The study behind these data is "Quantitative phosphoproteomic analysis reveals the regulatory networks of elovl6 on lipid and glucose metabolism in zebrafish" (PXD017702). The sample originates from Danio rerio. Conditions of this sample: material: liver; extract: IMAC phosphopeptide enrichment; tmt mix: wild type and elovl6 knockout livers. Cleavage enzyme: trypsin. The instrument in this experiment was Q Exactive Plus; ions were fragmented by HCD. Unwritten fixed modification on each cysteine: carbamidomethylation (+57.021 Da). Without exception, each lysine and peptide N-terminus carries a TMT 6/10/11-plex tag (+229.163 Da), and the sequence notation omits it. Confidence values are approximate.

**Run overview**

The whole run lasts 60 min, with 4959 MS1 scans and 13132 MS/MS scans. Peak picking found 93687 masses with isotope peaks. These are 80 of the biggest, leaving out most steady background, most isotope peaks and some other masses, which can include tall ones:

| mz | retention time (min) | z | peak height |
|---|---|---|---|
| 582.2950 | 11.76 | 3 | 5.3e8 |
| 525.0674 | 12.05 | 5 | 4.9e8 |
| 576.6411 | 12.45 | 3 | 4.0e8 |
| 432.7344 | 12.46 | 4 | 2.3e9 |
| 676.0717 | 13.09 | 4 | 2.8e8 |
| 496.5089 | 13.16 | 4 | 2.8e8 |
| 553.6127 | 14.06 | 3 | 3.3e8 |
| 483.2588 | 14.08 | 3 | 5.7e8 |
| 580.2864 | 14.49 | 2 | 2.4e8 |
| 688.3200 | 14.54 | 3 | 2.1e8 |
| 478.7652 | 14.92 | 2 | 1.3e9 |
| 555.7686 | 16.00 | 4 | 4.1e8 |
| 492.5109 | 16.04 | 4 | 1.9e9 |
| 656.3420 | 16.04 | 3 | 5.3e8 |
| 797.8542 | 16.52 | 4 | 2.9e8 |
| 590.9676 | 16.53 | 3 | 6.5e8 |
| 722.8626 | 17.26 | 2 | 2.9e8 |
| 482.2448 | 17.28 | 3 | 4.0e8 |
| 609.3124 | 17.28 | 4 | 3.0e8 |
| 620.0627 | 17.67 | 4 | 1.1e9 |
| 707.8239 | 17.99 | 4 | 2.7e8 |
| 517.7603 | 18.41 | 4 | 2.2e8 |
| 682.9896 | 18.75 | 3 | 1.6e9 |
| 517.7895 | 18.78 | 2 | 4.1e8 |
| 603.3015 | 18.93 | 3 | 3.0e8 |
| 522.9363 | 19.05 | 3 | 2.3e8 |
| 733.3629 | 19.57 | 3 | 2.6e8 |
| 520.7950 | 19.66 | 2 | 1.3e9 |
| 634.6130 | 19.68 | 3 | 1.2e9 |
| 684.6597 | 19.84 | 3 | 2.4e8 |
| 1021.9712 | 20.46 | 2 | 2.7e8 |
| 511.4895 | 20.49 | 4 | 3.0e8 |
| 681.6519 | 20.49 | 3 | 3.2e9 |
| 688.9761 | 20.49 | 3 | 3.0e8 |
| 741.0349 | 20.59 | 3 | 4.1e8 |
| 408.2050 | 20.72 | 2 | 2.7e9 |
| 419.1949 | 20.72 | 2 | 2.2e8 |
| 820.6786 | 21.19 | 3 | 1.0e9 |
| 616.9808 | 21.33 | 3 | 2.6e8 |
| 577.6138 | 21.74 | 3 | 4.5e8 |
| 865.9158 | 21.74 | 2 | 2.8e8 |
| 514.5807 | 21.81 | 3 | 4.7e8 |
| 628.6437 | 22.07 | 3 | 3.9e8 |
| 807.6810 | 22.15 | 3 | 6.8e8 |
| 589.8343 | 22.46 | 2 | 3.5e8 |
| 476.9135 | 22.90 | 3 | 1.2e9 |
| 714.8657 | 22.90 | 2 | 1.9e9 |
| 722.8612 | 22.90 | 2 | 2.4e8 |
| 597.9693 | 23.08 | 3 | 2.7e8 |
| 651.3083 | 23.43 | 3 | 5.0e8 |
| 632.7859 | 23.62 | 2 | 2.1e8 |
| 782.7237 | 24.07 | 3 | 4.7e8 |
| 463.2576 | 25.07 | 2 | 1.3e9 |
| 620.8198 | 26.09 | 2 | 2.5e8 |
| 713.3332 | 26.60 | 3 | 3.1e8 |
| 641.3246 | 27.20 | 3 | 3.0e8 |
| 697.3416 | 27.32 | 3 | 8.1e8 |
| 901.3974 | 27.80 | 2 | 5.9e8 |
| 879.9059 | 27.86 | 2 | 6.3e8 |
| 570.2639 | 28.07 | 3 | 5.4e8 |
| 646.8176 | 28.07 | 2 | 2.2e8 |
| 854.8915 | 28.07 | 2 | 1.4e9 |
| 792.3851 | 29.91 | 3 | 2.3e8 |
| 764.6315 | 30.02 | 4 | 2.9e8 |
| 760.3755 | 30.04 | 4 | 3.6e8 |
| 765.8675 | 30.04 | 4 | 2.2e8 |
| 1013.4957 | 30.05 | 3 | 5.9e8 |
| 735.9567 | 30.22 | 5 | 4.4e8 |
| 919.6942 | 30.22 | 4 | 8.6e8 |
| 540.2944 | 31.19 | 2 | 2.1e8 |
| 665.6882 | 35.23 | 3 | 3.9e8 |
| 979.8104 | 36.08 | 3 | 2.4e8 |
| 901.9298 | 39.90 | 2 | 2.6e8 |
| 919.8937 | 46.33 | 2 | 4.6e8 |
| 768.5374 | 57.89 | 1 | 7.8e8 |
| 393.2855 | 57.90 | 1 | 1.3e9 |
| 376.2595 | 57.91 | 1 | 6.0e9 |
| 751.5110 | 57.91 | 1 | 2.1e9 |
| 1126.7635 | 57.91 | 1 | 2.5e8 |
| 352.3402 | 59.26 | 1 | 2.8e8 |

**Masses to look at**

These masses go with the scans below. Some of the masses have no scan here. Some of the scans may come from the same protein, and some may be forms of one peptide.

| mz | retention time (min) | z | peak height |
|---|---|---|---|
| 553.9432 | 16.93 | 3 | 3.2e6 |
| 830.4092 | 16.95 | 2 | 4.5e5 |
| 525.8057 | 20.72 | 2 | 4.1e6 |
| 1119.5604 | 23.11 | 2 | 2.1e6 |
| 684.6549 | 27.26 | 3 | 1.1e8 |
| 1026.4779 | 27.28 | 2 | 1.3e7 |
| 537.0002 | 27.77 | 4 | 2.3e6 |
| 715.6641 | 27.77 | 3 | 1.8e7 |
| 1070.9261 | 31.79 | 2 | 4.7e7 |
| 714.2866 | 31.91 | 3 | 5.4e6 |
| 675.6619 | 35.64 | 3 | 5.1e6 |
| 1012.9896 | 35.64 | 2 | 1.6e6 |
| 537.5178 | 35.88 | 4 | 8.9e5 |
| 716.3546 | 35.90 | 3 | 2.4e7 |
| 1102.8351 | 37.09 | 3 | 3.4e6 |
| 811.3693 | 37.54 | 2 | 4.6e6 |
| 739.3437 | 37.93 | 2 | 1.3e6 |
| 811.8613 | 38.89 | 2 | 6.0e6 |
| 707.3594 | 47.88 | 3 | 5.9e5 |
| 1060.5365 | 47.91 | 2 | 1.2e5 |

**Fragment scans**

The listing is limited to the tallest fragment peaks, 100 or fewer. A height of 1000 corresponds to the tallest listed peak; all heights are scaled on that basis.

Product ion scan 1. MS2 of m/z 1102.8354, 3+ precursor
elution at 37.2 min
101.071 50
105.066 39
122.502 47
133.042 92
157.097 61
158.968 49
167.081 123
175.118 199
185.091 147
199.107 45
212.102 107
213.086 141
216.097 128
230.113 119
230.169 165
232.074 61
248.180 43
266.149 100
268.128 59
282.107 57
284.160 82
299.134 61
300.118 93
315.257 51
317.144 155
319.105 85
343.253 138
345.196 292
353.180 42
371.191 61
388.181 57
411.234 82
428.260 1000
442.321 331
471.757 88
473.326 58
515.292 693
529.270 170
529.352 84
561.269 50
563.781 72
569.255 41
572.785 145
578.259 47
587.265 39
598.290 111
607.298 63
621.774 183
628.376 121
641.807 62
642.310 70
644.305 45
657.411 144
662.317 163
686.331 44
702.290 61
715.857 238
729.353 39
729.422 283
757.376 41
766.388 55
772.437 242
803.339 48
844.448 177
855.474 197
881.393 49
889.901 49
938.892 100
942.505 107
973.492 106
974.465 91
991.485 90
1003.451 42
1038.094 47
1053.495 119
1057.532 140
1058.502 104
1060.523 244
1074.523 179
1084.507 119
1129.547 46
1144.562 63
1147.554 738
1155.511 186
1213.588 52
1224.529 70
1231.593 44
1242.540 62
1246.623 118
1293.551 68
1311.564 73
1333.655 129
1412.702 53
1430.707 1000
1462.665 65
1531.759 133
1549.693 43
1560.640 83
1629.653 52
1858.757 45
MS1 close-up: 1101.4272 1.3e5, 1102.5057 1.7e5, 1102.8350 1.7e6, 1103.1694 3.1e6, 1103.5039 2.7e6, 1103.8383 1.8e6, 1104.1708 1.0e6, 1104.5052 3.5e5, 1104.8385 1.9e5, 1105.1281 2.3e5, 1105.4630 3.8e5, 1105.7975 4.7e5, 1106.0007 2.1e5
Identified fragments: 175.118 -> y(1) +R, 428.260 -> y(4) +PGV, 515.292 -> y(5) +S, 628.376 -> y(6) +L, 729.422 -> y(7) +T, 844.448 -> y(8) +D, 973.492 -> y(9) +E, 1060.523 -> y(10) +S, 1147.554 -> y(11) +S, 1246.623 -> y(12) +V, 1333.655 -> y(13) +S, 1430.707 -> y(14) +P, 715.857 -> y(14)++, 1531.759 -> y(15) +T, 766.388 -> y(15)++, 343.253 -> b(1) +L, 442.321 -> b(2) +V, 529.352 -> b(3) +S, 657.411 -> b(4) +Q, 772.437 -> b(5) +D, 1155.511 -> b(8) +T[+79.9663]SD, 1242.540 -> b(9) +S, 1560.640 -> b(12) +SCA, 411.234 -> y(4)-NH3, 1129.547 -> y(11)-H2O, 1412.702 -> y(14)-H2O, 757.376 -> y(15)-H2O++, 855.474 -> b(6)-H3PO4, 942.505 -> b(7)-H3PO4, 1057.532 -> b(8)-H3PO4, 1144.562 -> b(9)-H3PO4, 1224.529 -> b(9)-H2O, 1231.593 -> b(10)-H3PO4, 1311.564 -> b(10)-H2O, 1462.665 -> b(12)-H3PO4, 1549.693 -> b(13)-H3PO4, 1629.653 -> b(13)-H2O, 1858.757 -> b(15)-H2O, 315.257 -> a(1), 157.097 -> int(GV), 167.081 -> int(PS-H2O), 185.091 -> int(PS), 199.107 -> int(TP), 212.102 -> int(QT-H2O), 216.097 -> int(SQ), 230.113 -> int(QT), 232.074 -> int(CA), 266.149 -> int(PSV-H2O), 284.160 -> int(PSV), 299.134 -> int(SQT-H2O), 317.144 -> int(SQT), 319.105 -> int(SCA), 371.191 -> int(PSVS), 388.181 -> int(ASQT), 587.265 -> int(PSVSSE), 101.071 -> Q immonium, 133.042 -> C(cam) immonium, 230.169 -> tag ion
Rank 1: LVSQDT[+79.9663]SDSSCASQTPSVSSEDTLSPGVR [more likely than not]; LVSQDTS[+79.9663]DSSCASQTPSVSSEDTLSPGVR [less likely]
Positional isomers that this scan does not fully resolve.
Protein: Zinc finger ZZ-type and EF-hand domain-containing protein 1 isoform X1 (zzef1, A0A8M9P8V5)

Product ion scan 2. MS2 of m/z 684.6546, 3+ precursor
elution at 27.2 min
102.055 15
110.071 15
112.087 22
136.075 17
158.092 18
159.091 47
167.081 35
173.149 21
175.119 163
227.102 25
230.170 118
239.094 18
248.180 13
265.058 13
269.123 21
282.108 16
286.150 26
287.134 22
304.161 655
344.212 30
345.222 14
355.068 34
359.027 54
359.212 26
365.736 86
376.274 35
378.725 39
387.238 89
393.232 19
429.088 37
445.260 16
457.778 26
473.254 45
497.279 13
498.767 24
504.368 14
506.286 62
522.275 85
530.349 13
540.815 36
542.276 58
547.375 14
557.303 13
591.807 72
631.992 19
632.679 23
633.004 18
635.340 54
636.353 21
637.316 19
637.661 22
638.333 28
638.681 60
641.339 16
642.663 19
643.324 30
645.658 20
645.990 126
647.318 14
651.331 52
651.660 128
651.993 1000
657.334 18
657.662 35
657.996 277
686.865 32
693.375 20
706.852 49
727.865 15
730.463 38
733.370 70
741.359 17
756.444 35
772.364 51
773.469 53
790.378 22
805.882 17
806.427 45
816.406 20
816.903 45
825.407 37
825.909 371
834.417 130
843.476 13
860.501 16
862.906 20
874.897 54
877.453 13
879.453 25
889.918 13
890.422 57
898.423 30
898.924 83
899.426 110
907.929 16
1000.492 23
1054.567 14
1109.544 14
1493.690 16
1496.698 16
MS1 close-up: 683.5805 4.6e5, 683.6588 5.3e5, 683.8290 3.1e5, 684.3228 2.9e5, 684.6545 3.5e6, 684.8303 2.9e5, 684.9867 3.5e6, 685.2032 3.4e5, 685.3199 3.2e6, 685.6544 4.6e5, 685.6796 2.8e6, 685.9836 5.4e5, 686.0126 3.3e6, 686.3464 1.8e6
Identified fragments: 175.119 -> y(1) +R, 304.161 -> y(2) +E, 498.767 -> y(6)++, 591.807 -> y(7)++ +W, 706.852 -> y(9)++ +TE, 344.212 -> b(1) +N, 473.254 -> b(2) +E, 874.897 -> b(10)++, 158.092 -> y(1)-NH3, 286.150 -> y(2)-H2O, 287.134 -> y(2)-NH3, 647.318 -> y(8)-H2O++, 741.359 -> y(10)-H3PO4++, 805.882 -> y(11)-H3PO4++, 542.276 -> b(3)-H3PO4, 643.324 -> b(4)-H3PO4, 772.364 -> b(5)-H3PO4, 686.865 -> b(8)-H3PO4++, 825.909 -> b(10)-H3PO4++, 890.422 -> b(11)-H3PO4++, 445.260 -> a(2), 651.993 -> prec-H3PO4+++, 636.353 -> int(KYD), 693.375 -> int(GKYD), 102.055 -> E immonium, 112.087 -> R-NH3 immonium, 136.075 -> Y immonium, 159.091 -> W immonium, 230.170 -> tag ion
Rank 1: NES[+79.9663]TEWGKYDER [highly likely]
Protein: Uveal autoantigen with coiled-coil domains and ankyrin repeats (uacaa, A0A8M9PYV4)

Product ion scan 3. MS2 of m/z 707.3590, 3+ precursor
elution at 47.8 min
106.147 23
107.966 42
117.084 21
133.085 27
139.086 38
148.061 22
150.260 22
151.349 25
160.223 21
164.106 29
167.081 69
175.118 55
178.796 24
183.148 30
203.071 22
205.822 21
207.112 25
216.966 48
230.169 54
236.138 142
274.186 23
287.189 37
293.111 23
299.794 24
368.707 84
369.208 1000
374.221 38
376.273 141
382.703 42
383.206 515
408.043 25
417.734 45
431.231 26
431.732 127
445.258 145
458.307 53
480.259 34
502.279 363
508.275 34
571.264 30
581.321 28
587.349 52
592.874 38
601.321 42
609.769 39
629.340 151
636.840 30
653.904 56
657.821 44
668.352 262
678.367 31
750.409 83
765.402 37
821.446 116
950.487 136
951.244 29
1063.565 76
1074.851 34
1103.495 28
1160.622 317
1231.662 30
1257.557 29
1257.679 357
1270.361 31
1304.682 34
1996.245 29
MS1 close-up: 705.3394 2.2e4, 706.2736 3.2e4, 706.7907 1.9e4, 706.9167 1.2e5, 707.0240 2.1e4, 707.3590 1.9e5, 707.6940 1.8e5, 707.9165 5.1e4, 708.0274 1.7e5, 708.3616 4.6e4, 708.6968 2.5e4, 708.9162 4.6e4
Identified fragments: 175.118 -> y(1) +R, 274.186 -> y(2) +V, 458.307 -> y(4) +AI, 587.349 -> y(5) +E, 750.409 -> y(6) +Y, 821.446 -> y(7) +A, 950.487 -> y(8) +E, 1063.565 -> y(9) +I, 1160.622 -> y(10) +P, 1257.679 -> y(11) +P, 629.340 -> y(11)++, 287.189 -> b(1) +G, 374.221 -> b(2) +S, 445.258 -> b(3) +A, 502.279 -> b(4) +G, 581.321 -> b(5)-H2O, 668.352 -> b(6)-H3PO4, 765.402 -> b(7)-H3PO4, 293.111 -> int(YE), 508.275 -> int(PPIEA), 230.169 -> tag ion
Rank 1: GSAGPS[+79.9663]PPPIEAYEAIVR [almost certain]
Protein: Leucine zipper putative tumor suppressor 2 homolog (lzts2b, A0ACD6B5D5)

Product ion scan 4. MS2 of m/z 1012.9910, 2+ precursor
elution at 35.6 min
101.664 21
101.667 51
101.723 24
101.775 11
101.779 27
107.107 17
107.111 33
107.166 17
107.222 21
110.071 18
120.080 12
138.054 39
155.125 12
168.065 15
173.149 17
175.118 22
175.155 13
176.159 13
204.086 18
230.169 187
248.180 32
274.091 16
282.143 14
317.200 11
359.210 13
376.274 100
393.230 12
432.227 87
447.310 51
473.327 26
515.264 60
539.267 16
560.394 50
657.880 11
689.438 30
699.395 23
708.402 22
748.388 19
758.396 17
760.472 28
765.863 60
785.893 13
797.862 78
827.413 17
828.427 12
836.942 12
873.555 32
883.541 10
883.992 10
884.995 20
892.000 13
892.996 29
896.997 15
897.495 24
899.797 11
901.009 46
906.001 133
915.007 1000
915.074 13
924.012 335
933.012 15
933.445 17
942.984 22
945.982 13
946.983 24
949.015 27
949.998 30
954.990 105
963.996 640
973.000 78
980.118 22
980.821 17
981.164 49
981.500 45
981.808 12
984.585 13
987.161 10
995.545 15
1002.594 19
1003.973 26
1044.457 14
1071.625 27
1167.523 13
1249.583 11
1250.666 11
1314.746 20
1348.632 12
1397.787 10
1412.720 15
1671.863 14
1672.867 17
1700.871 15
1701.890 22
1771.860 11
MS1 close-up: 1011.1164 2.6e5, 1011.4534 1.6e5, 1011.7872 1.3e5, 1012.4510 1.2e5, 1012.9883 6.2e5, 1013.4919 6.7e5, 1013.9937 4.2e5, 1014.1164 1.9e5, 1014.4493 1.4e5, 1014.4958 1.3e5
Identified fragments: 376.274 -> y(1) +K, 447.310 -> y(2) +A, 560.394 -> y(3) +L, 689.438 -> y(4) +E, 760.472 -> y(5) +A, 873.555 -> y(6) +L, 1002.594 -> y(7) +E, 1412.720 -> y(10) +SRS[+79.9663], 317.200 -> b(1) +S, 432.227 -> b(2) +D, 984.585 -> y(7)-H2O, 1071.625 -> y(8)-H3PO4, 1314.746 -> y(10)-H3PO4, 657.880 -> y(10)-H3PO4++, 748.388 -> y(11)-H3PO4++, 515.264 -> b(3)-H3PO4, 758.396 -> b(5)-H3PO4, 1167.523 -> b(8)-H3PO4, 963.996 -> prec-H3PO4++, 1003.973 -> prec-H2O++, 230.169 -> tag ion
Rank 1: SDT[+79.9663]SRS[+79.9663]ELAELAK [highly likely]
Protein: Pre-mRNA-splicing factor SYF1 (xab2, Q1LY92)

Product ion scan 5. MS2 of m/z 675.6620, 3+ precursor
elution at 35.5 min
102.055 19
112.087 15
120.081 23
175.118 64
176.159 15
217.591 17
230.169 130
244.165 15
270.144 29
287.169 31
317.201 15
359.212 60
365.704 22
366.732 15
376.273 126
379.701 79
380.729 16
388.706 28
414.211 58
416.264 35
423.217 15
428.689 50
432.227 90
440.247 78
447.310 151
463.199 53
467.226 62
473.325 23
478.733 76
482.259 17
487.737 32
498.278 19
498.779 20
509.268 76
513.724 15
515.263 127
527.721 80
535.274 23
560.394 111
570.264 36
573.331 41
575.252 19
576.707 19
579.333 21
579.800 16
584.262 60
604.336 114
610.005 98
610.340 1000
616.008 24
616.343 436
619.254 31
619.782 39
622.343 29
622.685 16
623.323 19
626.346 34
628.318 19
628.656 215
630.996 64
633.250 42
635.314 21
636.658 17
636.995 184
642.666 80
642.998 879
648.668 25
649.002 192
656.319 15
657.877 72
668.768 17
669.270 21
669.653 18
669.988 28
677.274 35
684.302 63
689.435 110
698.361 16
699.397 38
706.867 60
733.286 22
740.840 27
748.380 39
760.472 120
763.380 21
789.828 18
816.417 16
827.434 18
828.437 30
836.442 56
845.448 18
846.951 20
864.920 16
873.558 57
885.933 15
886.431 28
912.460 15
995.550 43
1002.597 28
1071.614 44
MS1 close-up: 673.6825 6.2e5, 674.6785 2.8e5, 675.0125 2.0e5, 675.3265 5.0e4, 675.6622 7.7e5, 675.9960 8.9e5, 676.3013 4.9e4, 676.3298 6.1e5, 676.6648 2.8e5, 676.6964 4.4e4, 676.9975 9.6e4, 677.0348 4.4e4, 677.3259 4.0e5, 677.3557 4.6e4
Same neutral mass as scan 4, at another charge and at about the same time. The peaks in common include that scan's b(2), y(1), y(2), y(3), y(4), y(5), y(6) and y(7).
Identified fragments: 376.273 -> y(1) +K, 447.310 -> y(2) +A, 560.394 -> y(3) +L, 689.435 -> y(4) +E, 760.472 -> y(5) +A, 873.558 -> y(6) +L, 1002.597 -> y(7) +E, 706.867 -> y(10)++ +SRS[+79.9663], 570.264 -> y(12)+++ +DT[+79.9663], 317.201 -> b(1) +S, 432.227 -> b(2) +D, 428.689 -> b(5)++ +T[+79.9663]SR, 576.707 -> b(7)++ +S[+79.9663]E, 633.250 -> b(8)++ +L, 668.768 -> b(9)++ +A, 733.286 -> b(10)++ +E, 789.828 -> b(11)++ +L, 1071.614 -> y(8)-H3PO4, 657.877 -> y(10)-H3PO4++, 748.380 -> y(11)-H3PO4++, 515.263 -> b(3)-H3PO4, 379.701 -> b(5)-H3PO4++, 463.199 -> b(6)-H3PO4++, 527.721 -> b(7)-H3PO4++, 584.262 -> b(8)-H3PO4++, 619.782 -> b(9)-H3PO4++, 684.302 -> b(10)-H3PO4++, 740.840 -> b(11)-H3PO4++, 642.998 -> prec-H3PO4+++, 669.653 -> prec-H2O+++, 669.988 -> prec-NH3+++, 102.055 -> E immonium, 112.087 -> R-NH3 immonium, 230.169 -> tag ion, 669.270 -> b(9)++ iso1
Rank 1: SDT[+79.9663]SRS[+79.9663]ELAELAK [highly likely]
Protein: Pre-mRNA-splicing factor SYF1 (xab2, Q1LY92)

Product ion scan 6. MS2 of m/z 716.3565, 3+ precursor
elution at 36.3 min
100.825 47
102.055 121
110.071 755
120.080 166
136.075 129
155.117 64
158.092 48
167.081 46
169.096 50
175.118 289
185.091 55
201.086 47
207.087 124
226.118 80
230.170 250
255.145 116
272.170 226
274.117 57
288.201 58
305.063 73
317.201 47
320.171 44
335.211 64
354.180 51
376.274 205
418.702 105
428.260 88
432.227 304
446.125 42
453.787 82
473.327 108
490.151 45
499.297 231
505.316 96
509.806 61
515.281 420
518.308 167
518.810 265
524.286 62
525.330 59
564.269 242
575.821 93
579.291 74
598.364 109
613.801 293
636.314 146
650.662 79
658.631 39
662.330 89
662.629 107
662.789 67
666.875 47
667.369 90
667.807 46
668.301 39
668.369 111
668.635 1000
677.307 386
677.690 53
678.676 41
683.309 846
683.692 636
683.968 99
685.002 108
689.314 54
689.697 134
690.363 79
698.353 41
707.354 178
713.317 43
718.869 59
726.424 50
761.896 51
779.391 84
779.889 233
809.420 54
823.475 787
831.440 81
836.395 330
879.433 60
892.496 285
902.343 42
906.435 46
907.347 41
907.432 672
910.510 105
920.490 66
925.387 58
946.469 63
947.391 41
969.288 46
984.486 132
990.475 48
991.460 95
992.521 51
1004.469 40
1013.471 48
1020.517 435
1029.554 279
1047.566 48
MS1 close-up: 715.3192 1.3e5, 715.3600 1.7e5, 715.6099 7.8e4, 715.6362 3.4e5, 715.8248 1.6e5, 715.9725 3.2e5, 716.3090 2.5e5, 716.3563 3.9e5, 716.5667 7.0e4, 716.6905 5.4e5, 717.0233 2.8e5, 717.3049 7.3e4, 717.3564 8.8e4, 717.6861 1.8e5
Identified fragments: 175.118 -> y(1) +R, 272.170 -> y(2) +P, 428.260 -> y(4) +GV, 499.297 -> y(5) +A, 598.364 -> y(6) +V, 726.424 -> y(7) +Q, 823.475 -> y(8) +P, 990.475 -> y(9) +S[+79.9663], 564.269 -> y(10)++ +H, 317.201 -> b(1) +S, 432.227 -> b(2) +D, 636.314 -> b(4) +GF, 707.354 -> b(5) +A, 836.395 -> b(6) +E, 907.432 -> b(7) +A, 1020.517 -> b(8) +I, 579.291 -> b(9)++ +H, 662.789 -> b(10)++ +S[+79.9663], 158.092 -> y(1)-NH3, 255.145 -> y(2)-NH3, 892.496 -> y(9)-H3PO4, 1029.554 -> y(10)-H3PO4, 515.281 -> y(10)-H3PO4++, 809.420 -> y(16)-H3PO4++, 613.801 -> b(10)-H3PO4++, 662.330 -> b(11)-H3PO4++, 879.433 -> a(7), 992.521 -> a(8), 683.692 -> prec-H3PO4+++, 201.086 -> int(AE), 226.118 -> int(PQ), 305.063 -> int(HS[+79.9663]), 102.055 -> E immonium, 110.071 -> H immonium, 120.080 -> F immonium, 230.170 -> tag ion
Rank 1: SDGFAEAIHS[+79.9663]PQVAGVPR [almost certain]
Protein: Nucleoprotein TPR (tprb, Q5RI09)

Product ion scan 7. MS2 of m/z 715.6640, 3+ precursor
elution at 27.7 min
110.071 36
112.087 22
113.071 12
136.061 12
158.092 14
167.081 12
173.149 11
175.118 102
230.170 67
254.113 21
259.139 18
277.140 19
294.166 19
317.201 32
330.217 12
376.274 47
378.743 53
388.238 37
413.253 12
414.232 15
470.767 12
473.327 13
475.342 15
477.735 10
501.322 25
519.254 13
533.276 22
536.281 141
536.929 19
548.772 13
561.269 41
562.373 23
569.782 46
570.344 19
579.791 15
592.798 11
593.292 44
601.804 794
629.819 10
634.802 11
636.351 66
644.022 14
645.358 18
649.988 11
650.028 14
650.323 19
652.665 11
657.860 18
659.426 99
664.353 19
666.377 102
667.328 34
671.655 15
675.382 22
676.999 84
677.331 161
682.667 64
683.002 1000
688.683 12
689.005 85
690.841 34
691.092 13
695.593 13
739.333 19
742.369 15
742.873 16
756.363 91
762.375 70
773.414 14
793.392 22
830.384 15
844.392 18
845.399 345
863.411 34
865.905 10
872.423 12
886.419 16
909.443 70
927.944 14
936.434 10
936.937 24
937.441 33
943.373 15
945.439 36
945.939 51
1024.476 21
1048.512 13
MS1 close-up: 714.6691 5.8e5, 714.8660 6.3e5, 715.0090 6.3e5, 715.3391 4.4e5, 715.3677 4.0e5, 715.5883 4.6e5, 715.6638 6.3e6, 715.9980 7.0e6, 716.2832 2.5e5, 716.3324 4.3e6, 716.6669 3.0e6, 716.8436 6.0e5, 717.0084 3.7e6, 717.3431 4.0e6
Identified fragments: 175.118 -> y(1) +R, 536.281 -> y(4) +PYT, 762.375 -> y(6) +PE, 909.443 -> y(7) +F, 533.276 -> y(8)++ +R, 601.804 -> y(9)++ +H, 739.333 -> y(11)++ +CD, 317.201 -> b(1) +S, 388.238 -> b(2) +A, 501.322 -> b(3) +L, 943.373 -> b(6) +S[+79.9663]CD, 158.092 -> y(1)-NH3, 259.139 -> y(2)-NH3, 519.254 -> y(4)-NH3, 1048.512 -> y(8)-NH3, 592.798 -> y(9)-H2O++, 593.292 -> y(9)-NH3++, 830.384 -> y(13)-H3PO4++, 865.905 -> y(14)-H3PO4++, 570.344 -> b(4)-H3PO4, 845.399 -> b(6)-H3PO4, 569.782 -> b(8)-H3PO4++, 756.363 -> b(11)-H3PO4++, 886.419 -> b(13)-H3PO4++, 936.937 -> b(14)-H3PO4++, 473.327 -> a(3), 683.002 -> prec-H3PO4+++, 294.166 -> int(HR), 110.071 -> H immonium, 112.087 -> R-NH3 immonium, 230.170 -> tag ion, 937.441 -> b(14)-H3PO4++ iso1
Rank 1: SALS[+79.9663]CDHRFPEPYTR [almost certain]
Protein: Palmdelphin isoform X1 (palmdb, A0A8M2B9Y0)

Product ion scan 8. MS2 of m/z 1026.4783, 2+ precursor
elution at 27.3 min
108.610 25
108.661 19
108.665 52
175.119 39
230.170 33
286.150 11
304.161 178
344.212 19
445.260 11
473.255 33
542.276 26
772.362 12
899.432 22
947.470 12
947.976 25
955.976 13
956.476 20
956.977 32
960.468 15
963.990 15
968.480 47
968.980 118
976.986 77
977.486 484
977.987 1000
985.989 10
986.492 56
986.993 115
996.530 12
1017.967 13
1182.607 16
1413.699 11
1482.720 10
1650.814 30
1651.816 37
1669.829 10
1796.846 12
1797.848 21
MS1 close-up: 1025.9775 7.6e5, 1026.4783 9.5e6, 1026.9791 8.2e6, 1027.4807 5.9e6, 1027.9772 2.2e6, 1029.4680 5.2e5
The same neutral mass as scan 2, at another charge and at about the same time. Shared peaks include scan 2's b(1), b(2), y(1) and y(2).
Identified fragments: 175.119 -> y(1) +R, 304.161 -> y(2) +E, 996.530 -> y(6), 1182.607 -> y(7) +W, 344.212 -> b(1) +N, 473.255 -> b(2) +E, 286.150 -> y(2)-H2O, 542.276 -> b(3)-H3PO4, 772.362 -> b(5)-H3PO4, 1650.814 -> b(10)-H3PO4, 445.260 -> a(2), 977.486 -> prec-H3PO4++, 1017.967 -> prec-NH3++, 230.170 -> tag ion, 977.987 -> prec-H3PO4++ iso1, 1651.816 -> b(10)-H3PO4 iso1
Rank 1: NES[+79.9663]TEWGKYDER [highly likely]; NEST[+79.9663]EWGKYDER [less likely]
Positional isomers that this scan does not fully resolve.
Protein: Uveal autoantigen with coiled-coil domains and ankyrin repeats (uacaa, A0A8M9PYV4)

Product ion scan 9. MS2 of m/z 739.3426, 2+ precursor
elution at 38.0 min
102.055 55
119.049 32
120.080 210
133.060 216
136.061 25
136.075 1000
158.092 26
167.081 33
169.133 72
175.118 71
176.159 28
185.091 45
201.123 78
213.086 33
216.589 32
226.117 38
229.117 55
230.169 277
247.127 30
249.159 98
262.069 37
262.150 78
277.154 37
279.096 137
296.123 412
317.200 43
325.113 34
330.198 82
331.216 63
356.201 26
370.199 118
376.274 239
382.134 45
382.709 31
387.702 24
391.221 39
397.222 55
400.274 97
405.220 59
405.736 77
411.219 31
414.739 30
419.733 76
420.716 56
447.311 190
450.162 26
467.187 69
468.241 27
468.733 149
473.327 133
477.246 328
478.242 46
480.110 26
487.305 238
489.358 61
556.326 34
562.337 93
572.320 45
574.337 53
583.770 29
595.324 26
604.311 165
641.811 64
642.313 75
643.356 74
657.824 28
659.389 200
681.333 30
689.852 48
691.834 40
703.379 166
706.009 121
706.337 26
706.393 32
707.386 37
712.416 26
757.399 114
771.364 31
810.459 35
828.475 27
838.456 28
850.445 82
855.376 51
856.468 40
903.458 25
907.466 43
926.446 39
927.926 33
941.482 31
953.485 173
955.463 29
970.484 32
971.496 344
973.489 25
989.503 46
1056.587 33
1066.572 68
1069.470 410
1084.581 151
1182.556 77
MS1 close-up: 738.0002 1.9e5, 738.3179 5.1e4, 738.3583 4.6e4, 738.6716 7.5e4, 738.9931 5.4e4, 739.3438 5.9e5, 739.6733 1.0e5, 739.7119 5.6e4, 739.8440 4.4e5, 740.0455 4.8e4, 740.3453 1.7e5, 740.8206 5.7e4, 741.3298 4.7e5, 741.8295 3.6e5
Identified fragments: 133.060 -> y(1) +N, 296.123 -> y(2) +Y, 400.274 -> b(2) +GL, 487.305 -> b(3) +S, 574.337 -> b(4) +S, 855.376 -> b(6) +S[+79.9663]N, 1069.470 -> b(8) +VD, 1182.556 -> b(9) +L, 279.096 -> y(2)-NH3, 556.326 -> b(4)-H2O, 643.356 -> b(5)-H3PO4, 757.399 -> b(6)-H3PO4, 856.468 -> b(7)-H3PO4, 971.496 -> b(8)-H3PO4, 1084.581 -> b(9)-H3PO4, 136.075 -> Y immonium, 230.169 -> tag ion
Rank 1: GLSSS[+79.9663]NVDLYN [highly likely]
Protein: Kinesin light chain (klc1b, Q7ZVT4)

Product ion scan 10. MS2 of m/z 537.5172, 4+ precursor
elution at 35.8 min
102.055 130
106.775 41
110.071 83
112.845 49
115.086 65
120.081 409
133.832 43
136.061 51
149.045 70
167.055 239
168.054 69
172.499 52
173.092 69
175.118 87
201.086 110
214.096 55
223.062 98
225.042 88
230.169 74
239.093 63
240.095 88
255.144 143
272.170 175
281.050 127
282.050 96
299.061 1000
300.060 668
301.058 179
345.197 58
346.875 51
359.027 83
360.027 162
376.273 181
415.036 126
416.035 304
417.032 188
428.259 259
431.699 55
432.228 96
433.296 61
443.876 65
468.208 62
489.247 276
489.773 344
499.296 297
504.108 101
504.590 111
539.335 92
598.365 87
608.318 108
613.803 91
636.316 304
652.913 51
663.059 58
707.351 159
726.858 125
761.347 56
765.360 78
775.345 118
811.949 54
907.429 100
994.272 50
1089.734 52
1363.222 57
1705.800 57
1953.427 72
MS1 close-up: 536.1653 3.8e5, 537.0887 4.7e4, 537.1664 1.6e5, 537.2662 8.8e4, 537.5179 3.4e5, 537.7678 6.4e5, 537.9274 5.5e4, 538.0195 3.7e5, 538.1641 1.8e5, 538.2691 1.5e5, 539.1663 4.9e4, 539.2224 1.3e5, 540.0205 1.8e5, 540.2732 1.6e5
Same neutral mass as scan 6, at another charge and at about the same time. Shared peaks include that scan's b(4), b(5), b(7), y(1), y(2), y(4), y(5) and y(6).
Identified fragments: 175.118 -> y(1) +R, 272.170 -> y(2) +P, 428.259 -> y(4) +GV, 499.296 -> y(5) +A, 598.365 -> y(6) +V, 432.228 -> b(2) +SD, 489.247 -> b(3) +G, 636.316 -> b(4) +F, 707.351 -> b(5) +A, 907.429 -> b(7) +EA, 775.345 -> b(12)++, 255.144 -> y(2)-NH3, 613.803 -> b(10)-H3PO4++, 608.318 -> a(4), 102.055 -> E immonium, 110.071 -> H immonium, 120.081 -> F immonium, 230.169 -> tag ion
Rank 1: SDGFAEAIHS[+79.9663]PQVAGVPR [almost certain]
Protein: Nucleoprotein TPR (tprb, Q5RI09)

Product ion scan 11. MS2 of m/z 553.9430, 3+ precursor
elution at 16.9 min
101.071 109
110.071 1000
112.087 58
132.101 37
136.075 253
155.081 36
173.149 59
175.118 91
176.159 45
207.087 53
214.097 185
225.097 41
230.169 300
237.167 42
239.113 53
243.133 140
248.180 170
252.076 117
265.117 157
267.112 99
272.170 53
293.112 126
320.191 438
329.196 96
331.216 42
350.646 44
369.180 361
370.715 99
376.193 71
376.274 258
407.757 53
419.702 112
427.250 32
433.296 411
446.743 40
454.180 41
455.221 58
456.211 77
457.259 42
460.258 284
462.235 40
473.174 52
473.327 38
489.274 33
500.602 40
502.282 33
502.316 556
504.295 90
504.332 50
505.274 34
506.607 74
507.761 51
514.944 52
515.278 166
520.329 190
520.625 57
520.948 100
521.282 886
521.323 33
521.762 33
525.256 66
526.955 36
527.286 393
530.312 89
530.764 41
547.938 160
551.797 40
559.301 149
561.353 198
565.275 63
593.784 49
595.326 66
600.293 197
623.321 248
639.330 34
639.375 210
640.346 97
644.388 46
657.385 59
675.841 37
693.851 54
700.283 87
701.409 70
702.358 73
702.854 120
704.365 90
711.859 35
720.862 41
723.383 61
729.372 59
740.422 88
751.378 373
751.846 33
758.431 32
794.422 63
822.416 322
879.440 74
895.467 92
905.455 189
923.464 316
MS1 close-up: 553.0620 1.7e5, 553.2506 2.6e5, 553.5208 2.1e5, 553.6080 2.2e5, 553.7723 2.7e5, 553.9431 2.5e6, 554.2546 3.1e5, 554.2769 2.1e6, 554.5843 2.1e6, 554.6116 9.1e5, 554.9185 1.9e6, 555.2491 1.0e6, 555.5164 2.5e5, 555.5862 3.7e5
Identified fragments: 376.274 -> y(1) +K, 433.296 -> y(2) +G, 600.293 -> y(3) +S[+79.9663], 369.180 -> y(4)++ +H, 419.702 -> y(5)++ +T, 455.221 -> y(6)++ +A, 331.216 -> b(1) +T, 460.258 -> b(2) +E, 623.321 -> b(3) +Y, 751.378 -> b(4) +Q, 822.416 -> b(5) +A, 923.464 -> b(6) +T, 530.764 -> b(7)++ +H, 502.316 -> y(3)-H3PO4, 639.375 -> y(4)-H3PO4, 320.191 -> y(4)-H3PO4++, 740.422 -> y(5)-H3PO4, 370.715 -> y(5)-H3PO4++, 551.797 -> y(8)-H3PO4++, 905.455 -> b(6)-H2O, 521.762 -> b(7)-H2O++, 565.275 -> b(8)-H3PO4++, 593.784 -> b(9)-H3PO4++, 595.326 -> a(3), 723.383 -> a(4), 794.422 -> a(5), 895.467 -> a(6), 521.282 -> prec-H3PO4+++, 547.938 -> prec-H2O+++, 239.113 -> int(TH), 265.117 -> int(EY-CO), 293.112 -> int(EY), 101.071 -> Q immonium, 110.071 -> H immonium, 136.075 -> Y immonium, 230.169 -> tag ion
Rank 1: TEYQATHS[+79.9663]GK [almost certain]
Protein: Band 4.1-like protein 4B isoform X1 (epb41l4b, A0A8M2B4V0)

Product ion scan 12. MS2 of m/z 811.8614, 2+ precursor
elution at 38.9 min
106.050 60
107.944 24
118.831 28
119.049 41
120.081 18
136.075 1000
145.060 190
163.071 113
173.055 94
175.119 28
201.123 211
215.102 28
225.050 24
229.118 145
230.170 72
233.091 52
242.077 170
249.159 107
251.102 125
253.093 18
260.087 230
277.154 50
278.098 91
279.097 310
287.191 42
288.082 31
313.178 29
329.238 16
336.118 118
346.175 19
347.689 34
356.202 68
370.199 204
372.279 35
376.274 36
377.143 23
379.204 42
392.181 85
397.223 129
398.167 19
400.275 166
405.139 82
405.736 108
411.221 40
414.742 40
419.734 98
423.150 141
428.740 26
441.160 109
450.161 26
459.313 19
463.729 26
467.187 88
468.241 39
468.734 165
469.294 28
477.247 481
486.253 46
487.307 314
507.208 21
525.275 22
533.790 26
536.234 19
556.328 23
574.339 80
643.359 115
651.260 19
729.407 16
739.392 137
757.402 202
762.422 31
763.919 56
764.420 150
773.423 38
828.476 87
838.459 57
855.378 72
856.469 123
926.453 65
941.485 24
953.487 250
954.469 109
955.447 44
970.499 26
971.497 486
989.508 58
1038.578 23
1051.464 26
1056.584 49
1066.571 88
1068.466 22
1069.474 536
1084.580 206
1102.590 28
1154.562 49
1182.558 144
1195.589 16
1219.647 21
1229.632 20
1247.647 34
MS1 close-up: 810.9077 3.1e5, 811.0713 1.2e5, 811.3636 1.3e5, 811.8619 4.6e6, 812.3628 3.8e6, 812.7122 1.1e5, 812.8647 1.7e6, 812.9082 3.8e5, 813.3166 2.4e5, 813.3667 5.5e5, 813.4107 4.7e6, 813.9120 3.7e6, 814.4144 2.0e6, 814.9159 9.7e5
Relative to scan 9, this peptide measures about 145.04 Da heavier. Shared peaks include scan 9's b(2), b(3), b(4), b(6), b(8) and b(9). Moved by the same mass: scan 9's y(1) to 278.098 (y(3) here), y(2) to 441.160 (y(4) here).
Identified fragments: 106.050 -> y(1) +S, 163.071 -> y(2) +G, 278.098 -> y(3) +N[+0.9840], 441.160 -> y(4) +Y, 287.191 -> b(1) +G, 400.275 -> b(2) +L, 487.307 -> b(3) +S, 574.339 -> b(4) +S, 855.378 -> b(6) +S[+79.9663]N, 1069.474 -> b(8) +VD, 1182.558 -> b(9) +L, 145.060 -> y(2)-H2O, 260.087 -> y(3)-H2O, 423.150 -> y(4)-H2O, 536.234 -> y(5)-H2O, 651.260 -> y(6)-H2O, 469.294 -> b(3)-H2O, 556.328 -> b(4)-H2O, 643.359 -> b(5)-H3PO4, 757.402 -> b(6)-H3PO4, 856.469 -> b(7)-H3PO4, 971.497 -> b(8)-H3PO4, 1051.464 -> b(8)-H2O, 1084.580 -> b(9)-H3PO4, 1247.647 -> b(10)-H3PO4, 372.279 -> a(2), 459.313 -> a(3), 1154.562 -> a(9), 173.055 -> int(N[+0.9840]G), 201.123 -> int(LS), 215.102 -> int(VD), 229.118 -> int(DL), 249.159 -> int(LY-CO), 251.102 -> int(YN[+0.9840]-CO), 277.154 -> int(LY), 279.097 -> int(YN[+0.9840]), 336.118 -> int(YN[+0.9840]G), 392.181 -> int(DLY), 507.208 -> int(DLYN[+0.9840]), 136.075 -> Y immonium, 230.170 -> tag ion
Rank 1: GLSSS[+79.9663]NVDLYN[+0.9840]GS [highly likely]
Protein: Kinesin light chain (klc1b, Q7ZVT4)

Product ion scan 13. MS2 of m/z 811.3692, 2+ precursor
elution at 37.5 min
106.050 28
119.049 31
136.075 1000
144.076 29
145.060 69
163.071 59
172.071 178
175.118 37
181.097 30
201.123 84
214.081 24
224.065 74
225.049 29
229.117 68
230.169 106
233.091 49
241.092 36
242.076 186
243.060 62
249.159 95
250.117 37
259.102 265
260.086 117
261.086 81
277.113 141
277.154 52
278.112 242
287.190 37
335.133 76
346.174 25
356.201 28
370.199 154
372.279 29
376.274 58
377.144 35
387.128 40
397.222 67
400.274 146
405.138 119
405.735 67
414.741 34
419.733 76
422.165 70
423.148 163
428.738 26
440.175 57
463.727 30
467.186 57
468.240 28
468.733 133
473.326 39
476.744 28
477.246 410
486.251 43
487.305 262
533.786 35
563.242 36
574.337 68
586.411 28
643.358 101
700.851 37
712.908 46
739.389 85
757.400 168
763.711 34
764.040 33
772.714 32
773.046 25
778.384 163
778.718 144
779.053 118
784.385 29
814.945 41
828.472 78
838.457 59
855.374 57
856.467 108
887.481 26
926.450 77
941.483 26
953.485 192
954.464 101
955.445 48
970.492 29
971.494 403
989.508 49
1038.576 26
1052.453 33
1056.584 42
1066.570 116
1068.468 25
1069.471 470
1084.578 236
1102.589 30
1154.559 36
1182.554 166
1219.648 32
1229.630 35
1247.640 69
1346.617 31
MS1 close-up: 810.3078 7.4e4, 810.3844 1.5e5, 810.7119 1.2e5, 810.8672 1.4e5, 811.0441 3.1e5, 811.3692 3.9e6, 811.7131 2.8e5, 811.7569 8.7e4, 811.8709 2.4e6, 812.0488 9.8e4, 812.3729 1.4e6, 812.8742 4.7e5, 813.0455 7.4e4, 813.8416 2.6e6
Compared with scan 12, this peptide measures about 0.98 Da lighter. Recurring here: that scan's b(2), b(3), b(4), b(6), b(8), b(9), y(1) and y(2). Shifted by that mass: that scan's y(3) to 277.113, y(4) to 440.175.
Identified fragments: 106.050 -> y(1) +S, 163.071 -> y(2) +G, 277.113 -> y(3) +N, 440.175 -> y(4) +Y, 287.190 -> b(1) +G, 400.274 -> b(2) +L, 487.305 -> b(3) +S, 574.337 -> b(4) +S, 855.374 -> b(6) +S[+79.9663]N, 1069.471 -> b(8) +VD, 1182.554 -> b(9) +L, 145.060 -> y(2)-H2O, 259.102 -> y(3)-H2O, 260.086 -> y(3)-NH3, 422.165 -> y(4)-H2O, 423.148 -> y(4)-NH3, 643.358 -> b(5)-H3PO4, 757.400 -> b(6)-H3PO4, 856.467 -> b(7)-H3PO4, 971.494 -> b(8)-H3PO4, 1052.453 -> b(8)-NH3, 1084.578 -> b(9)-H3PO4, 1247.640 -> b(10)-H3PO4, 372.279 -> a(2), 1154.559 -> a(9), 144.076 -> int(NG-CO), 172.071 -> int(NG), 201.123 -> int(LS), 229.117 -> int(DL), 249.159 -> int(LY-CO), 250.117 -> int(YN-CO), 277.154 -> int(LY), 278.112 -> int(YN), 335.133 -> int(YNG), 136.075 -> Y immonium, 230.169 -> tag ion
Rank 1: GLSSS[+79.9663]NVDLYNGS [highly likely]
Protein: Kinesin light chain (klc1b, Q7ZVT4)

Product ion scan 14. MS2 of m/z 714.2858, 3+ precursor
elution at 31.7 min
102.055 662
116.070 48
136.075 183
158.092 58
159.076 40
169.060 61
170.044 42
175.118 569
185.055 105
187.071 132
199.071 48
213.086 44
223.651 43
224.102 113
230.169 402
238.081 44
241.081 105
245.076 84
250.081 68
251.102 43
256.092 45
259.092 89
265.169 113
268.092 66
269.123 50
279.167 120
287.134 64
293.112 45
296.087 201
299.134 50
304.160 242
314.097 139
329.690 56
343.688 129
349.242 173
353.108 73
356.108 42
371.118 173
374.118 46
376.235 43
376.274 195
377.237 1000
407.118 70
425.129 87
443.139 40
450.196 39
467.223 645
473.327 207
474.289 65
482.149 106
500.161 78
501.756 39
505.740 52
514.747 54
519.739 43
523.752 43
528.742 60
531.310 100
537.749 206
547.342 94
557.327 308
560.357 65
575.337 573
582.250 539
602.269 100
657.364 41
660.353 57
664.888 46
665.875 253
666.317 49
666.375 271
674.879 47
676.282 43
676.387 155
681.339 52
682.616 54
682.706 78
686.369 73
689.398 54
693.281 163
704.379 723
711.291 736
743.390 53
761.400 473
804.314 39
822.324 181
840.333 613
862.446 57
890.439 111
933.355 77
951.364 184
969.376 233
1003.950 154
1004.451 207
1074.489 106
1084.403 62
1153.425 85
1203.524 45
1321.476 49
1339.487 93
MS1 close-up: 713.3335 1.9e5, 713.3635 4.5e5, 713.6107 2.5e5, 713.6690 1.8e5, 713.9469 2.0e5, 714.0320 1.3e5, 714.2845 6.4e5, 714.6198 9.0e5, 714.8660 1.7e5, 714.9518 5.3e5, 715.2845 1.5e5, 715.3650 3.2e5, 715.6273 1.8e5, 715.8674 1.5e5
Identified fragments: 175.118 -> y(1) +R, 304.160 -> y(2) +E, 467.223 -> y(3) +Y, 582.250 -> y(4) +D, 711.291 -> y(5) +E, 840.333 -> y(6) +E, 969.376 -> y(7) +E, 1084.403 -> y(8) +D, 377.237 -> b(1) +F, 474.289 -> b(2) +P, 575.337 -> b(3) +T, 704.379 -> b(4) +E, 761.400 -> b(5) +G, 890.439 -> b(6) +E, 158.092 -> y(1)-NH3, 287.134 -> y(2)-NH3, 450.196 -> y(3)-NH3, 693.281 -> y(5)-H2O, 822.324 -> y(6)-H2O, 951.364 -> y(7)-H2O, 1153.425 -> y(9)-H3PO4, 1339.487 -> y(11)-H3PO4, 557.327 -> b(3)-H2O, 686.369 -> b(4)-H2O, 743.390 -> b(5)-H2O, 1074.489 -> b(8)-H3PO4, 1203.524 -> b(9)-H3PO4, 349.242 -> a(1), 547.342 -> a(3), 676.387 -> a(4), 862.446 -> a(6), 159.076 -> int(EG-CO), 169.060 -> int(EG-H2O), 187.071 -> int(EG), 241.081 -> int(EE-H2O), 245.076 -> int(DE), 259.092 -> int(EE), 293.112 -> int(YE), 356.108 -> int(DEE-H2O), 374.118 -> int(DEE), 102.055 -> E immonium, 136.075 -> Y immonium, 230.169 -> tag ion
Rank 1: FPTEGES[+79.9663]DEEEDYER [almost certain]
Protein: Splicing factor 45 (rbm17, A0A8M2BC07)

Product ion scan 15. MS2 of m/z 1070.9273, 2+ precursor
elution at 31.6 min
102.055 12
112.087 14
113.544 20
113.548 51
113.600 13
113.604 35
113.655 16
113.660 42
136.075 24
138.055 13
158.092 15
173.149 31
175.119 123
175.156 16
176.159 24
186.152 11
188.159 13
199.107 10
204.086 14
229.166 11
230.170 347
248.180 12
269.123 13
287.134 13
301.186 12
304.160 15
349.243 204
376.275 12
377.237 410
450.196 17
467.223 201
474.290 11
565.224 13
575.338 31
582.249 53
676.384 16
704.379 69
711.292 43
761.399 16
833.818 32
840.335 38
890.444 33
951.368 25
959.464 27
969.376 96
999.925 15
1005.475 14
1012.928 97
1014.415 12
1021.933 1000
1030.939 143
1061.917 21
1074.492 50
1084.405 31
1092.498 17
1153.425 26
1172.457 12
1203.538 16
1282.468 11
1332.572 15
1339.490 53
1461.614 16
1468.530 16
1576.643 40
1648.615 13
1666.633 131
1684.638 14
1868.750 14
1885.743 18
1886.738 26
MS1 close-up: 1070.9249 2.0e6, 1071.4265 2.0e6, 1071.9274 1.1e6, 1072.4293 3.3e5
The same neutral mass as scan 14, in a different charge state and at about the same time. Recurring here: scan 14's y(1), y(2), y(3), y(4), y(5), y(6), y(7) and y(8).
Identified fragments: 175.119 -> y(1) +R, 304.160 -> y(2) +E, 467.223 -> y(3) +Y, 582.249 -> y(4) +D, 711.292 -> y(5) +E, 840.335 -> y(6) +E, 969.376 -> y(7) +E, 1084.405 -> y(8) +D, 377.237 -> b(1) +F, 474.290 -> b(2) +P, 575.338 -> b(3) +T, 704.379 -> b(4) +E, 761.399 -> b(5) +G, 890.444 -> b(6) +E, 1172.457 -> b(8) +S[+79.9663]D, 158.092 -> y(1)-NH3, 287.134 -> y(2)-NH3, 450.196 -> y(3)-NH3, 565.224 -> y(4)-NH3, 951.368 -> y(7)-H2O, 1153.425 -> y(9)-H3PO4, 1282.468 -> y(10)-H3PO4, 1339.490 -> y(11)-H3PO4, 1468.530 -> y(12)-H3PO4, 1666.633 -> y(14)-H3PO4, 833.818 -> y(14)-H3PO4++, 959.464 -> b(7)-H3PO4, 1074.492 -> b(8)-H3PO4, 1203.538 -> b(9)-H3PO4, 1332.572 -> b(10)-H3PO4, 1461.614 -> b(11)-H3PO4, 1576.643 -> b(12)-H3PO4, 1868.750 -> b(14)-H3PO4, 349.243 -> a(1), 676.384 -> a(4), 1021.933 -> prec-H3PO4++, 1061.917 -> prec-H2O++, 199.107 -> int(PT), 102.055 -> E immonium, 112.087 -> R-NH3 immonium, 136.075 -> Y immonium, 230.170 -> tag ion
Rank 1: FPTEGES[+79.9663]DEEEDYER [almost certain]
Protein: Splicing factor 45 (rbm17, A0A8M2BC07)

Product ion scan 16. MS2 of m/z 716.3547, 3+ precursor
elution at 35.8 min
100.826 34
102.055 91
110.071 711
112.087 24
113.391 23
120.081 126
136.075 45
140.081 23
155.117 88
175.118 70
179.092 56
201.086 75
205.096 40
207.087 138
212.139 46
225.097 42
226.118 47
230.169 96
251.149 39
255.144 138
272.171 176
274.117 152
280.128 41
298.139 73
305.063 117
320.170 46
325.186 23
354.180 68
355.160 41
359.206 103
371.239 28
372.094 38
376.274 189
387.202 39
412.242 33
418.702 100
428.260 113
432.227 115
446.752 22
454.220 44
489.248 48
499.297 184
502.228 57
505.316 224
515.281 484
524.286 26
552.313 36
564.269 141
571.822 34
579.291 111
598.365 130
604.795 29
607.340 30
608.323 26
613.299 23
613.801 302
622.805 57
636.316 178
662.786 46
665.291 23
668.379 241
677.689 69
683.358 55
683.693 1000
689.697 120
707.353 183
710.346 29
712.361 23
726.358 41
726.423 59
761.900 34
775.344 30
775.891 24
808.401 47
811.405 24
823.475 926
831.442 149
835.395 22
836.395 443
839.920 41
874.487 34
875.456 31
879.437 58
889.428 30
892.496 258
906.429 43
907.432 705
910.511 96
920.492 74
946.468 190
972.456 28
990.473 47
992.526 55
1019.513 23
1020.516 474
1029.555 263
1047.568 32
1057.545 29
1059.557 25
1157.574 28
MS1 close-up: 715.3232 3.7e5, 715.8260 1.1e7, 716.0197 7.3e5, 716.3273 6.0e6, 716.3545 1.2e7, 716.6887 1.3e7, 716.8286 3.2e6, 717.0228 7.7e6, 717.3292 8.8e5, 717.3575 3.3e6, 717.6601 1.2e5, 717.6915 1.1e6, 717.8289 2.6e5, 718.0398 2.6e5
The same neutral mass as scan 10, in a different charge state and at about the same time. Recurring here: that scan's b(5), b(7), b(12)++, y(1), y(2), y(4), y(5) and y(6).
Identified fragments: 175.118 -> y(1) +R, 272.171 -> y(2) +P, 371.239 -> y(3) +V, 428.260 -> y(4) +G, 499.297 -> y(5) +A, 598.365 -> y(6) +V, 726.423 -> y(7) +Q, 823.475 -> y(8) +P, 412.242 -> y(8)++, 990.473 -> y(9) +S[+79.9663], 564.269 -> y(10)++ +H, 432.227 -> b(2) +SD, 489.248 -> b(3) +G, 636.316 -> b(4) +F, 707.353 -> b(5) +A, 836.395 -> b(6) +E, 907.432 -> b(7) +A, 1020.516 -> b(8) +I, 1157.574 -> b(9) +H, 579.291 -> b(9)++, 662.786 -> b(10)++ +S[+79.9663], 775.344 -> b(12)++ +PQ, 255.144 -> y(2)-NH3, 892.496 -> y(9)-H3PO4, 972.456 -> y(9)-H2O, 446.752 -> y(9)-H3PO4++, 1029.555 -> y(10)-H3PO4, 515.281 -> y(10)-H3PO4++, 571.822 -> y(11)-H3PO4++, 607.340 -> y(12)-H3PO4++, 889.428 -> b(7)-H2O, 613.801 -> b(10)-H3PO4++, 726.358 -> b(12)-H3PO4++, 775.891 -> b(13)-H3PO4++, 811.405 -> b(14)-H3PO4++, 839.920 -> b(15)-H3PO4++, 608.323 -> a(4), 808.401 -> a(6), 879.437 -> a(7), 992.526 -> a(8), 683.693 -> prec-H3PO4+++, 710.346 -> prec-H2O+++, 201.086 -> int(AE), 205.096 -> int(GF), 226.118 -> int(PQ), 251.149 -> int(IH), 305.063 -> int(HS[+79.9663]), 325.186 -> int(PQV), 552.313 -> int(PQVAGV), 102.055 -> E immonium, 110.071 -> H immonium, 112.087 -> R-NH3 immonium, 120.081 -> F immonium, 230.169 -> tag ion
Rank 1: SDGFAEAIHS[+79.9663]PQVAGVPR [almost certain]
Protein: Nucleoprotein TPR (tprb, Q5RI09)

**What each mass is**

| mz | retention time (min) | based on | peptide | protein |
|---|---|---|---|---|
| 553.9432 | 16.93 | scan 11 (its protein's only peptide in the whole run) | TEYQATHS[+79.9663]GK | epb41l4b (rests on one peptide) |
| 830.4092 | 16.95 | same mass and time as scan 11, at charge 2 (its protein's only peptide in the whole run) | TEYQATHS[+79.9663]GK | epb41l4b (rests on one peptide) |
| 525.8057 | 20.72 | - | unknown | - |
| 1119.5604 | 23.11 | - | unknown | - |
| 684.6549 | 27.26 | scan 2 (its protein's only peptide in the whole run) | NES[+79.9663]TEWGKYDER | uacaa (rests on one peptide) |
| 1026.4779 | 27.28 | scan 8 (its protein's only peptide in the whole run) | NES[+79.9663]TEWGKYDER (site uncertain) | uacaa (rests on one peptide) |
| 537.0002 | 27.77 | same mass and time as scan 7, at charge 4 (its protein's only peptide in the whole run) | SALS[+79.9663]CDHRFPEPYTR | palmdb (rests on one peptide) |
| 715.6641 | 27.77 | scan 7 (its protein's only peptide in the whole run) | SALS[+79.9663]CDHRFPEPYTR | palmdb (rests on one peptide) |
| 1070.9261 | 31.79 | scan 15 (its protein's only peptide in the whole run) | FPTEGES[+79.9663]DEEEDYER | rbm17 (rests on one peptide) |
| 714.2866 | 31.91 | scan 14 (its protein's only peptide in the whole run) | FPTEGES[+79.9663]DEEEDYER | rbm17 (rests on one peptide) |
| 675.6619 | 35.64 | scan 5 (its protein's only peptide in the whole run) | SDT[+79.9663]SRS[+79.9663]ELAELAK | xab2 (rests on one peptide) |
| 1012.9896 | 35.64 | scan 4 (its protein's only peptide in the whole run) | SDT[+79.9663]SRS[+79.9663]ELAELAK | xab2 (rests on one peptide) |
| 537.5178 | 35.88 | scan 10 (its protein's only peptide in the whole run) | SDGFAEAIHS[+79.9663]PQVAGVPR | tprb (rests on one peptide) |
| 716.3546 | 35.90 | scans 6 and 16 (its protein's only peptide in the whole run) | SDGFAEAIHS[+79.9663]PQVAGVPR | tprb (rests on one peptide) |
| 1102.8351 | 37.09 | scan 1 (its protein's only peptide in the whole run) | LVSQDT[+79.9663]SDSSCASQTPSVSSEDTLSPGVR (site uncertain) | zzef1 (rests on one peptide) |
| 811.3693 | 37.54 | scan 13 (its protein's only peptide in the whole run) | GLSSS[+79.9663]NVDLYNGS | klc1b (rests on one peptide) |
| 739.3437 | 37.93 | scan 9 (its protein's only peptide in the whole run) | GLSSS[+79.9663]NVDLYN | klc1b (rests on one peptide) |
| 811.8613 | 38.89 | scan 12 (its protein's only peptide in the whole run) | GLSSS[+79.9663]NVDLYN[+0.9840]GS | klc1b (rests on one peptide) |
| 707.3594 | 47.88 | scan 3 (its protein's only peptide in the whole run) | GSAGPS[+79.9663]PPPIEAYEAIVR | lzts2b (rests on one peptide) |
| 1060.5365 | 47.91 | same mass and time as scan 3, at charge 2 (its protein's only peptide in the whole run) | GSAGPS[+79.9663]PPPIEAYEAIVR | lzts2b (rests on one peptide) |

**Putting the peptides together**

- Scans 9, 12 and 13: 2 peptides of Kinesin light chain (klc1b, Q7ZVT4). These scans cover residues 619-631 of its 631 residues.